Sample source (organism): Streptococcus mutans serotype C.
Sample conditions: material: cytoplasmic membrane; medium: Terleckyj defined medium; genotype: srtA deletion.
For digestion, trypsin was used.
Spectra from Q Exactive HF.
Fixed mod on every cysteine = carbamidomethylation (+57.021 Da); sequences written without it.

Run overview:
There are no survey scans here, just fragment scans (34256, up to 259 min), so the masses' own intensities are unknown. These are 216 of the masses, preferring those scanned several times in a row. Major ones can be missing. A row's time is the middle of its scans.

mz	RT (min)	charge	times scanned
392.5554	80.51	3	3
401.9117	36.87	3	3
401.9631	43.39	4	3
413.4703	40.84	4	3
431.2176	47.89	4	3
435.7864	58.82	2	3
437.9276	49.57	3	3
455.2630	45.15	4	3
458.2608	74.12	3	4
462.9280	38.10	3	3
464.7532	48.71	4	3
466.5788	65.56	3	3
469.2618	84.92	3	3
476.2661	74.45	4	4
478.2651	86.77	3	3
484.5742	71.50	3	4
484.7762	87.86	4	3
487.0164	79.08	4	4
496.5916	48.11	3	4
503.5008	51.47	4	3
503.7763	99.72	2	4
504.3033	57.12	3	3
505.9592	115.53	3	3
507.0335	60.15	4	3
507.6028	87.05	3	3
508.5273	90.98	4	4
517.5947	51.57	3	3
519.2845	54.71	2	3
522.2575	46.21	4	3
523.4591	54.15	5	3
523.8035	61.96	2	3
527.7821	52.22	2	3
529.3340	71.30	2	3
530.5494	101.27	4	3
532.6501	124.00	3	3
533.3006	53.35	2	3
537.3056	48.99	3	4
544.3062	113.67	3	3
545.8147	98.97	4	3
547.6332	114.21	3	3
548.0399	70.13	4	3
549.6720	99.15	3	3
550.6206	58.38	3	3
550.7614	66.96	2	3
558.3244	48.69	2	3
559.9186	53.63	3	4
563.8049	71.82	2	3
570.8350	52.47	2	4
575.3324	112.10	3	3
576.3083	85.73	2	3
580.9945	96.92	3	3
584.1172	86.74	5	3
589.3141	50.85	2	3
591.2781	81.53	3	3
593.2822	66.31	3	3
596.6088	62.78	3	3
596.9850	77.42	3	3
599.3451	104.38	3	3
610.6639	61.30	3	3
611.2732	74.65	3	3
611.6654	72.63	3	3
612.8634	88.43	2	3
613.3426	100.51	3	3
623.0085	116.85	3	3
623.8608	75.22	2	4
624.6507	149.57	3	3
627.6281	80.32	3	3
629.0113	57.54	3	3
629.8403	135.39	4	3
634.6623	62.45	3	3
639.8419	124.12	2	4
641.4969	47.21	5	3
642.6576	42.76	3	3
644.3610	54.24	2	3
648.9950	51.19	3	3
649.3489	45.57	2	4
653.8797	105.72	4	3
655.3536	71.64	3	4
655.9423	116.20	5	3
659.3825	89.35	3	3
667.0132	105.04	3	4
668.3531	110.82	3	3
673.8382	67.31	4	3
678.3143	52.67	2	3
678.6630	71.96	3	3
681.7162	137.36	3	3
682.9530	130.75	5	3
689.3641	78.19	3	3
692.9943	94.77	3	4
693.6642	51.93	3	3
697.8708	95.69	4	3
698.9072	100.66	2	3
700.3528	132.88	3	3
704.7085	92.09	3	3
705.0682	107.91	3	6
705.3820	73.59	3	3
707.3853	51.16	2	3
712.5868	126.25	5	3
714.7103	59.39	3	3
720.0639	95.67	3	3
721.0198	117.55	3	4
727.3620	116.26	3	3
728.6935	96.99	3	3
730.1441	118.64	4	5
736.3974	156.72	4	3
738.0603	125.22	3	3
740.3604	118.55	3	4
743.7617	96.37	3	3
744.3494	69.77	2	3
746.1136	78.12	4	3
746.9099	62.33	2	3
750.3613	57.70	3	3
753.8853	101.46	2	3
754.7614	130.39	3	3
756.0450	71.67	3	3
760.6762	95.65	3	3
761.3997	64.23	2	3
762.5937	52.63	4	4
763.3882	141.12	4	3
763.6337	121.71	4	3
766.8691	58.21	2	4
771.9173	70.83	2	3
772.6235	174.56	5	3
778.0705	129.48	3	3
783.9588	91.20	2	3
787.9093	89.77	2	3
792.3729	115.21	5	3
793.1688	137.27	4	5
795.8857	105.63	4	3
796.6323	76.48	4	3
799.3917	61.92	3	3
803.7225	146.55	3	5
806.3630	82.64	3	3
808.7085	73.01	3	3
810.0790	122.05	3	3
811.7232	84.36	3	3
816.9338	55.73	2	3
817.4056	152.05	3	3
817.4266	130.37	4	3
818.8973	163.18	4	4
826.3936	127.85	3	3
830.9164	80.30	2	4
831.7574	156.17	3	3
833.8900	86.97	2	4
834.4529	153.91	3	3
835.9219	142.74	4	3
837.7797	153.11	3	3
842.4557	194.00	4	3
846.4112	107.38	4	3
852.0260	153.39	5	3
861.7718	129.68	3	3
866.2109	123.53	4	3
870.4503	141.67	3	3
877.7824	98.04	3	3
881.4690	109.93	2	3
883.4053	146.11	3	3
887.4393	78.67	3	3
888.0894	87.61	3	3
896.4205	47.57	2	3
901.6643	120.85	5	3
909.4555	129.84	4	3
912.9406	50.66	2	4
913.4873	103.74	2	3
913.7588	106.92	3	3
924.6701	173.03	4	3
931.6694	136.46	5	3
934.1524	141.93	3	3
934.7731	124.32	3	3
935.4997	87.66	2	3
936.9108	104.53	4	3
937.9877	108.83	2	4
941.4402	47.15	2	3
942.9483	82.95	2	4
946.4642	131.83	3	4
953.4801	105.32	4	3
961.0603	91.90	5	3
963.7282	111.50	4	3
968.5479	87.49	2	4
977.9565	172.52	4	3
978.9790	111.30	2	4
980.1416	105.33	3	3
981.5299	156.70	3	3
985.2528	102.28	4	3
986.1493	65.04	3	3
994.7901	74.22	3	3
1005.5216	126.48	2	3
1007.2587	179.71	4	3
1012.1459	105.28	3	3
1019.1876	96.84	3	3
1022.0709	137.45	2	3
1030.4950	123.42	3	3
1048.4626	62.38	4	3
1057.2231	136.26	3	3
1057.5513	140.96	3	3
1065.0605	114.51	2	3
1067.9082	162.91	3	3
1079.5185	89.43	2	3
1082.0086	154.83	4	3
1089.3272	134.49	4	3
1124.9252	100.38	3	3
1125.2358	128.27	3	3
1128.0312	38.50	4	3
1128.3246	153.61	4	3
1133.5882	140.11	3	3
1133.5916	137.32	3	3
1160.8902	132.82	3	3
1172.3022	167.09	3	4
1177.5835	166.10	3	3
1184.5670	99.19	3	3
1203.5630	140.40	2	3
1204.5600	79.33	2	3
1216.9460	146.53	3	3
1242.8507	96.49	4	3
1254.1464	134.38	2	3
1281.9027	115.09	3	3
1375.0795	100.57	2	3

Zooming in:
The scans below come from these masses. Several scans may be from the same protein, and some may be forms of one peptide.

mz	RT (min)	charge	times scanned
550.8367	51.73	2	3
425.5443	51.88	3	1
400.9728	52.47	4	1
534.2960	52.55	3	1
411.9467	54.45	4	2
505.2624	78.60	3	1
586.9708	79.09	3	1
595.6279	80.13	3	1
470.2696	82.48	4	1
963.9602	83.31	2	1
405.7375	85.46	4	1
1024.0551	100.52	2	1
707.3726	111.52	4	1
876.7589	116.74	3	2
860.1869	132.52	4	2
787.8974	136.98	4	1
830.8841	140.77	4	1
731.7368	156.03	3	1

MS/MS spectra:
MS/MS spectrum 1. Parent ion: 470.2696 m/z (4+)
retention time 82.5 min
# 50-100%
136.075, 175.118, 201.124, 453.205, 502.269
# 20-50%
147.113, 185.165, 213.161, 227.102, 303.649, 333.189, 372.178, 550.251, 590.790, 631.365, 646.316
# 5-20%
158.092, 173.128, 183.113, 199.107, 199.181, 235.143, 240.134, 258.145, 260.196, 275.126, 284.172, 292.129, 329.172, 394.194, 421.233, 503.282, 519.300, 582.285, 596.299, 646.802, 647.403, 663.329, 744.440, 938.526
Peak labels: 136.075 [imm(Y)]; 147.113 [y1]; 240.134 [b2-H2O]; 258.145 [b2]; 284.172 [y2]; 421.233 [y3]; 519.300 [y8^2+]; 596.299 [b5-H2O]; 647.403 [y5]; 938.526 [y7]
Candidates:
1. EKQLDLLVYQILHHK via the M+1 peak (confidence 98%)

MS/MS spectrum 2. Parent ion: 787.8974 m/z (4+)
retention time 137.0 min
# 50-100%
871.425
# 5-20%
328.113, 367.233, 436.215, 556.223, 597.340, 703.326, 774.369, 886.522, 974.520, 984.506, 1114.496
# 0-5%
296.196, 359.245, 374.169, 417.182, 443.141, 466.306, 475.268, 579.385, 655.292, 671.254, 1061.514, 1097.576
Peak labels: no assignments
Candidates: none found

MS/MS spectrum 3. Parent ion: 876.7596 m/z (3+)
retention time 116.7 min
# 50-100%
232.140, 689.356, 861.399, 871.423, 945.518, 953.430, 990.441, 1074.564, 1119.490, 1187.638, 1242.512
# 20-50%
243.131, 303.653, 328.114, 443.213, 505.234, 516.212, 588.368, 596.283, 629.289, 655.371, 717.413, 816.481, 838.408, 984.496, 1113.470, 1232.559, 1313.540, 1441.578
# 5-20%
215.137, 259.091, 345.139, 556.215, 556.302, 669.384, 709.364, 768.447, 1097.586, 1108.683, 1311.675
Peak labels: 215.137 [internal-EL-CO]; 243.131 [internal-EL]; 259.091 [internal-EE]; 345.139 [internal-ETN]; 588.368 [y5]; 596.283 [b4]; 709.364 [b5]; 717.413 [y6]; 816.481 [y7]; 838.408 [b6]; 945.518 [y8]; 953.430 [b7]; 1074.564 [y9]; 1113.470 [b8]; 1119.490 [b18-H2O^2+]; 1187.638 [y10]; 1232.559 [b20-H2O^2+]; 1242.512 [b9]; 1313.540 [b10]; 1441.578 [b11]
Candidates:
1. YRFELEDCEAQLEEVETNLLK (confidence 90%)
Likely also present: ILAEELVPGDVM(ox)LIEEGDAISADGR, 3+, precursor 876.77. Ions: 232.140 [y2]; 505.234 [y5]; 669.384 [b6]; 689.356 [y7]; 768.447 [b7]; 861.399 [y9]; 990.441 [y10]

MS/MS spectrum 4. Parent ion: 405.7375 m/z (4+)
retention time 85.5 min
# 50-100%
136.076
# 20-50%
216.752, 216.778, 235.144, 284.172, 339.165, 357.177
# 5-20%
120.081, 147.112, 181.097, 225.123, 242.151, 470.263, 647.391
Peak labels: 136.076 [imm(Y)]; 147.112 [y1]; 225.123 [b2-NH3]; 242.151 [b2]; 284.172 [y2]; 339.165 [b3-H2O]; 357.177 [b3]; 470.263 [b4]
Candidates:
1. QLDLLVYQILHHK (confidence 99%)

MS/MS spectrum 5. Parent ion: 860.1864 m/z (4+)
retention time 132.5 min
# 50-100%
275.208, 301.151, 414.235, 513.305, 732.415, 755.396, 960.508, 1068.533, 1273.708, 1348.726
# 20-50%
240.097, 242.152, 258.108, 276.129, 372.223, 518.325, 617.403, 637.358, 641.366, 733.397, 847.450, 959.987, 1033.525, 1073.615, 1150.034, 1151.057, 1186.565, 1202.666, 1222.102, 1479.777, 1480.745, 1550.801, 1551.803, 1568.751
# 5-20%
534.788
Peak labels: 240.097 [internal-EQ-H2O]; 258.108 [internal-EQ]; 275.208 [y2]; 301.151 [b3]; 372.223 [y3-H2O]; 414.235 [b4]; 513.305 [b5]; 518.325 [y4]; 617.403 [y5]; 641.366 [b6]; 732.415 [y6]; 755.396 [b7]; 847.450 [y7]; 959.987 [y16-NH3^2+]; 1068.533 [y18^2+]; 1073.615 [y9]; 1348.726 [y11]; 1479.777 [y12]; 1550.801 [y13]; 1551.803 [y13 isotope]
Candidates:
1. TAQLVQNLEAAYAEQQEAMFQLLDDVKDKK (confidence 99%)

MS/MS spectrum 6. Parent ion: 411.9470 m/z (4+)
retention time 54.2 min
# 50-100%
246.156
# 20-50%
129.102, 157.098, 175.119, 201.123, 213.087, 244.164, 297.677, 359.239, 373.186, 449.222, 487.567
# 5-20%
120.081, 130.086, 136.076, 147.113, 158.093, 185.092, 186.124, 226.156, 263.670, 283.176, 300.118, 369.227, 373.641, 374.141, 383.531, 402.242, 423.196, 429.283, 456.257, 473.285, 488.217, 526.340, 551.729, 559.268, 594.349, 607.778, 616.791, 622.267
Peak labels: no assignments
Candidates: no peptide assigned

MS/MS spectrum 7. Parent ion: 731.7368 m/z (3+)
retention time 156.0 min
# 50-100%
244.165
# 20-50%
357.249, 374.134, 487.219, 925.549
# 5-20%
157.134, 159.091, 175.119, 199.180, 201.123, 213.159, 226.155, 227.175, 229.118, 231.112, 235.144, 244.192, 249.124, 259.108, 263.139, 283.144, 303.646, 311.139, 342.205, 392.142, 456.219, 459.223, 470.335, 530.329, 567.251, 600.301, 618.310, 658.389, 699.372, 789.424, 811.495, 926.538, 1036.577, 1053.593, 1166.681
Peak labels: 199.180 [internal-LL-CO]; 201.123 [internal-DL-CO]; 213.159 [internal-LV]; 226.155 [y2-H2O]; 227.175 [internal-LL]; 229.118 [internal-DL]; 235.144 [internal-VY-CO]; 244.165 [y2]; 249.124 [a2]; 259.108 [b2-H2O]; 263.139 [internal-VY]; 283.144 [internal-YF-CO]; 311.139 [internal-YF]; 357.249 [y3]; 374.134 [b3-H2O]; 392.142 [b3]; 456.219 [internal-NQNV]; 470.335 [y4]; 487.219 [b4-H2O]; 600.301 [b5-H2O]; 618.310 [b5]; 699.372 [b6-H2O]; 811.495 [y7]; 925.549 [y8]; 1036.577 [y9-NH3]; 1053.593 [y9]; 1166.681 [y10]
Candidates:
1. EFDLLVYFLQNQNVILPK (confidence 99%)

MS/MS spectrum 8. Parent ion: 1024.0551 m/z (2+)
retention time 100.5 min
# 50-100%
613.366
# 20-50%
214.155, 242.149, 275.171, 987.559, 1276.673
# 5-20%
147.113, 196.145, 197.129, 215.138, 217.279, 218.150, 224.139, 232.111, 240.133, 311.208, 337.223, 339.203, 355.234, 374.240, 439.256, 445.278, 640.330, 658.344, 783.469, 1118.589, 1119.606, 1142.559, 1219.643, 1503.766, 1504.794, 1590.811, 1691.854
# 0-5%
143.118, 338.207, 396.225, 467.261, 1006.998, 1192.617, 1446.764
Peak labels: no assignments
Candidates: unknown

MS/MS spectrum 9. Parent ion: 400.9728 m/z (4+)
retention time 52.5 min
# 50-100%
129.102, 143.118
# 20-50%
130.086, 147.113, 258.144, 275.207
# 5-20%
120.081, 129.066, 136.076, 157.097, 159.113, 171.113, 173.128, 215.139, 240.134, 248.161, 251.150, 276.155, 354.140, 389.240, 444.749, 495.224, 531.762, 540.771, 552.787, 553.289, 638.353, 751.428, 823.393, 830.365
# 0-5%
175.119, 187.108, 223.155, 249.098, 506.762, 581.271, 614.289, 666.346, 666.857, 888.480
Peak labels: 120.081 [imm(F)]; 129.066 [internal-GA]; 129.102 [y1-H2O]; 130.086 [y1-NH3]; 143.118 [a2]; 147.113 [y1]; 157.097 [internal-VG]; 171.113 [b2]; 187.108 [y3-NH3^2+]; 215.139 [internal-LT]; 240.134 [internal-AVS-H2O]; 251.150 [y6^3+]; 258.144 [internal-AVS]; 275.207 [y2]; 354.140 [internal-SEH]; 444.749 [y7^2+]; 552.787 [y9^2+]; 553.289 [y9^2+ isotope]; 638.353 [y5]; 666.346 [y12^2+]; 751.428 [y6]
Candidates:
1. GIVGAVSEHLTFDKK (confidence 99%)

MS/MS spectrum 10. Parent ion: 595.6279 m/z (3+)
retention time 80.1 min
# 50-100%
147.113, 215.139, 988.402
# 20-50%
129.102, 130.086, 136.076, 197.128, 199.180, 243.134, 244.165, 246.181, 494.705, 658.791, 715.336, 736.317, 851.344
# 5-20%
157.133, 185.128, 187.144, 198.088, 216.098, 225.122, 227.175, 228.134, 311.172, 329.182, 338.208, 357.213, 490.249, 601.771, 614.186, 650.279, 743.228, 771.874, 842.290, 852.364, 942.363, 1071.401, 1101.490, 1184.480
Peak labels: 129.102 [y1-H2O]; 130.086 [y1-NH3]; 147.113 [y1]; 198.088 [internal-NT-H2O]; 199.180 [internal-LL-CO]; 215.139 [a2]; 216.098 [internal-NT]; 225.122 [b2-H2O]; 227.175 [internal-LL]; 228.134 [internal-LN]; 243.134 [b2]; 246.181 [y2]; 311.172 [internal-LNT-H2O]; 329.182 [internal-LNT]; 338.208 [b3-H2O]; 357.213 [y3-H2O]; 490.249 [y4]; 494.705 [y8^2+]; 601.771 [y10^2+]; 650.279 [y11-NH3^2+]; 658.791 [y11^2+]; 715.336 [y12^2+]; 736.317 [y6]; 771.874 [y13^2+]; 851.344 [y7]; 988.402 [y8]; 1101.490 [y9]
Candidates:
1. ELLLNTIHDMDDEVK (confidence 99%)

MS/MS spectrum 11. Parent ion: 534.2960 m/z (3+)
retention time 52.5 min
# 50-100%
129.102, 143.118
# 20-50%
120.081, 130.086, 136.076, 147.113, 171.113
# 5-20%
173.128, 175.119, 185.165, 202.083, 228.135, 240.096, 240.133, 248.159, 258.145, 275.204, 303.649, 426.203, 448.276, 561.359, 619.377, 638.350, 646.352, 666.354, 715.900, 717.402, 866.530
Same neutral mass as scan 9, at another charge and at about the same time. Shared peaks include scan 9's b2, y1, y2, y5 and y12^2+.
Peak labels: 120.081 [imm(F)]; 129.102 [y1-H2O]; 130.086 [y1-NH3]; 143.118 [a2]; 147.113 [y1]; 171.113 [b2]; 228.135 [internal-VGA]; 240.133 [internal-AVS-H2O]; 258.145 [internal-AVS]; 275.204 [y2]; 638.350 [y5]; 666.354 [y12^2+]; 715.900 [y13^2+]
Candidates:
1. GIVGAVSEHLTFDKK (confidence 90%)

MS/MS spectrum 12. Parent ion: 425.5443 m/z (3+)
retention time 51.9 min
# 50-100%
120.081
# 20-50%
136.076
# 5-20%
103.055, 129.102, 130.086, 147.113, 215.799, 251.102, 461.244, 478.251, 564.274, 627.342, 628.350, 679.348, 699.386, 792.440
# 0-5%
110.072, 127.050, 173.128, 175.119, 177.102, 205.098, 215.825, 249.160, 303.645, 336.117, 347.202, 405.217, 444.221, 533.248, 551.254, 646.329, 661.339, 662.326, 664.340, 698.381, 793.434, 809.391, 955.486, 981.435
Peak labels: 120.081 [imm(F)]; 129.102 [y1-H2O]; 130.086 [y1-NH3]; 136.076 [imm(Y)]; 147.113 [y1]; 177.102 [a2]; 205.098 [b2]; 336.117 [internal-GDY]; 478.251 [y7^2+]; 533.248 [internal-NRFD]; 564.274 [y9^2+]; 661.339 [y5-H2O]; 662.326 [y5-NH3]; 679.348 [y5]; 792.440 [y6]; 955.486 [y7]
Candidates:
1. FGDYLNRFDK (confidence 99%)
Likely also present: LRIEDALNATR, 3+, precursor 424.57. Ions: 175.119 [y1]; 347.202 [y3]; 461.244 [y4]; 627.342 [b5]; 698.381 [b6]

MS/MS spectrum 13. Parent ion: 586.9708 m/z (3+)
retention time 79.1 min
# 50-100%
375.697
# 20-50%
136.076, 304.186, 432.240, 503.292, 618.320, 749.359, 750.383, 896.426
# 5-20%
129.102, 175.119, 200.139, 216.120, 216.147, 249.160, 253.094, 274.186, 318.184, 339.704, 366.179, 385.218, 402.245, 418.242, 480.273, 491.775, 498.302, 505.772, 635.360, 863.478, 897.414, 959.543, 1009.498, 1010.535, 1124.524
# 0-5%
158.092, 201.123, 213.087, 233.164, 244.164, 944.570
Peak labels: 158.092 [y1-NH3]; 175.119 [y1]; 253.094 [internal-HD]; 318.184 [b5^2+]; 366.179 [y7-H2O^2+]; 375.697 [b6^2+]; 385.218 [b3]; 402.245 [y4]; 432.240 [b7^2+]; 498.302 [b4]; 503.292 [y5]; 505.772 [b8^2+]; 618.320 [y6]; 635.360 [b5]; 749.359 [y7]; 750.383 [b6]; 863.478 [b7]; 896.426 [y8]; 1010.535 [b8]
Candidates:
1. LRDIHDLFMDTGLGR (confidence 99%)

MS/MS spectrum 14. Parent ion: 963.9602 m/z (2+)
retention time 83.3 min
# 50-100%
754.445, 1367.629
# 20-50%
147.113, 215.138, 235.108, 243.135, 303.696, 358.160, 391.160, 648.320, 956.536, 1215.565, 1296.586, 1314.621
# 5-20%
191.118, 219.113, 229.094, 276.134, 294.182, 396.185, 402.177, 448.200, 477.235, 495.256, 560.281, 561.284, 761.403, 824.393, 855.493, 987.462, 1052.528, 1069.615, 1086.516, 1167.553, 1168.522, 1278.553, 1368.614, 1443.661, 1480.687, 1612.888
Peak labels: 147.113 [y1]; 191.118 [a2]; 219.113 [b2]; 448.200 [y4]; 560.281 [b5]; 561.284 [y5]; 648.320 [y6]; 761.403 [y7]; 1052.528 [y9]; 1167.553 [y10]; 1296.586 [y11]; 1367.629 [y12]
Candidates:
1. FANNLAEDYQLSLDDAK (confidence 99%)
Likely also present: LEDFQAQTATTADGIEKLTTPPSNVLK, 3+, precursor 963.50. Ions: 243.135 [b2]; 358.160 [b3]; 754.445 [y7]; 855.493 [y8]; 956.536 [y9]

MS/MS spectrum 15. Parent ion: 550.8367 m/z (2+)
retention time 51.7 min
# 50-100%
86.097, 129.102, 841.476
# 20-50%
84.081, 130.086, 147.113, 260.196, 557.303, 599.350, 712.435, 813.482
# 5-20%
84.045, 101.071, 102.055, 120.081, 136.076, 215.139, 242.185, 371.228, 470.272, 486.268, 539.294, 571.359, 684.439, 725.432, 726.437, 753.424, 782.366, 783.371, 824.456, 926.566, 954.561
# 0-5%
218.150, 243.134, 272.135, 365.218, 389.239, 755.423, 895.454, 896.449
Peak labels: 84.045 [imm(E-H2O)]; 84.081 [imm(K-NH3)]; 86.097 [imm(L/I)]; 102.055 [imm(E)]; 129.102 [y1-H2O]; 130.086 [y1-NH3]; 147.113 [y1]; 215.139 [internal-IE-CO]; 242.185 [y2-H2O]; 243.134 [internal-IE]; 260.196 [y2]; 371.228 [y3-H2O]; 389.239 [y3]; 486.268 [b5]; 571.359 [a6]; 599.350 [b6]; 684.439 [a7]; 712.435 [b7]; 813.482 [a8]; 824.456 [b8-NH3]; 841.476 [b8]; 926.566 [a9]; 954.561 [b9]
Candidates:
1. VSGNKIIELK (confidence 50%)
2. VSGNKIILEK (confidence 20%)
These differ by one swap of neighbours.
Likely also present: VRVDSPVLSSQDFAK, 3+, precursor 549.96. Ions: 218.150 [y2]; 365.218 [y3]; 470.272 [b4]; 557.303 [b5]; 753.424 [b7]; 782.366 [y7]; 895.454 [y8]

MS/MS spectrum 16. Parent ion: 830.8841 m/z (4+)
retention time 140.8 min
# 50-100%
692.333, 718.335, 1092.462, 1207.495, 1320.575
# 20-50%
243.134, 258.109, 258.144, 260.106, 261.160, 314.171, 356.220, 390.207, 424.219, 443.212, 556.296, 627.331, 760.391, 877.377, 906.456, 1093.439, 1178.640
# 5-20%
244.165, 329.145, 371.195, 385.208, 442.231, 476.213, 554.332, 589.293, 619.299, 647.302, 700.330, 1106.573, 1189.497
Peak labels: 258.109 [internal-EAG]; 258.144 [y2-H2O]; 260.106 [internal-AGM]; 314.171 [b3]; 443.212 [b4]; 556.296 [b5]; 619.299 [y5]; 627.331 [b6]; 877.377 [y7]; 1092.462 [y9]; 1189.497 [y10-H2O]; 1207.495 [y10]; 1320.575 [y11]
Candidates:
1. LAEELAELEQNEAGMMQLLDSQEEDLDEK (confidence 90%)

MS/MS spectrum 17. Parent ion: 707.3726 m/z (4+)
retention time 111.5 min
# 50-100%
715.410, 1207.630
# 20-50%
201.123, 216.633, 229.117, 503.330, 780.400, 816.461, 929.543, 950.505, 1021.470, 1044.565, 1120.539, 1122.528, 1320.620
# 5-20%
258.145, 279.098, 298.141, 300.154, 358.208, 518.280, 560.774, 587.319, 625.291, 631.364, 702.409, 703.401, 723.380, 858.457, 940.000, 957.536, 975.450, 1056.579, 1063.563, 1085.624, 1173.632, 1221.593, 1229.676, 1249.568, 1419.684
Peak labels: 258.145 [y2-H2O]; 518.280 [y4]; 587.319 [y10^2+]; 631.364 [y5]; 1173.632 [y10]
Candidates:
1. QNNTTFIKPELDHLTQELALLEEK via the M+2 peak (confidence 30%)
2. QNN(deam)TTFIKPELDHLTQELALLEEK via the M+1 peak (confidence 15%)
3. QN(deam)NTTFIKPELDHLTQELALLEEK via the M+1 peak (confidence 10%)
The extra dalton could be deamidation or an isotope peak.

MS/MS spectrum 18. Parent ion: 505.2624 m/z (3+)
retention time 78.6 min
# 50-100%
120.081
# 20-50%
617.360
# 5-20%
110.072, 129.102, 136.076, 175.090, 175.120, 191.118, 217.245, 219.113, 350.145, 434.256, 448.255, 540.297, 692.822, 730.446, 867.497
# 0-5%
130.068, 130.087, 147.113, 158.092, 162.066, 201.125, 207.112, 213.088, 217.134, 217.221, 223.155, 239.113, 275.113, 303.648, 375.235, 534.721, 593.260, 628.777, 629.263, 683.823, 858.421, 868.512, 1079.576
Peak labels: 110.072 [imm(H)]; 120.081 [imm(F)]; 158.092 [y1-NH3]; 175.120 [y1]; 191.118 [a2]; 201.125 [internal-SL]; 213.088 [internal-DP]; 219.113 [b2]; 350.145 [internal-PDH]; 375.235 [y3]; 434.256 [y7^2+]; 540.297 [y9^2+]; 617.360 [y5]; 629.263 [b6-H2O]; 730.446 [y6]; 867.497 [y7]; 1079.576 [y9]
Candidates:
1. FATDPDHIIESLR (confidence 90%)

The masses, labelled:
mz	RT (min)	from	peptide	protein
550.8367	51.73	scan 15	VSGNKIIELK (uncertain)	-
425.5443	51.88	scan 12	FGDYLNRFDK	smc
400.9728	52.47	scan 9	GIVGAVSEHLTFDKK	smc
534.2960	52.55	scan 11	GIVGAVSEHLTFDKK	smc
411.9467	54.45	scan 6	unknown	-
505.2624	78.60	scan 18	FATDPDHIIESLR	smc
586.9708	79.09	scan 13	LRDIHDLFMDTGLGR	smc
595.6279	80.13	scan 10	ELLLNTIHDMDDEVK	smc
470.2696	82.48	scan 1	EKQLDLLVYQILHHK via the M+1 peak	smc
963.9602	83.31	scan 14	FANNLAEDYQLSLDDAK	smc
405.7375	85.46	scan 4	QLDLLVYQILHHK	smc
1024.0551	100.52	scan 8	unknown	-
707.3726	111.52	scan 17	QNNTTFIKPELDHLTQELALLEEK via the M+2 peak (only a guess)	smc, if the peptide is right
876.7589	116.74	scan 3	YRFELEDCEAQLEEVETNLLK	smc
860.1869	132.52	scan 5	TAQLVQNLEAAYAEQQEAMFQLLDDVKDKK	smc
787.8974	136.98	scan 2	unknown	-
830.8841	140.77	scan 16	LAEELAELEQNEAGMMQLLDSQEEDLDEK	smc
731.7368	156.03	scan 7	EFDLLVYFLQNQNVILPK	Response regulator transcription factor (A0AAX1K4K9)

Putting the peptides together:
- Scans 1, 3, 4, 5, 9, 10, 11, 12, 13, 14, 16 and 18: 11 peptides of Chromosome partition protein Smc (smc, A0AAX1K2Y6). These scans cover residues 121-135, 224-238, 370-382, 458-487, 519-533, 832-860, 886-906, 935-951, 1010-1024 and 1124-1133 of its 1178 residues. Scan 17 may belong here too.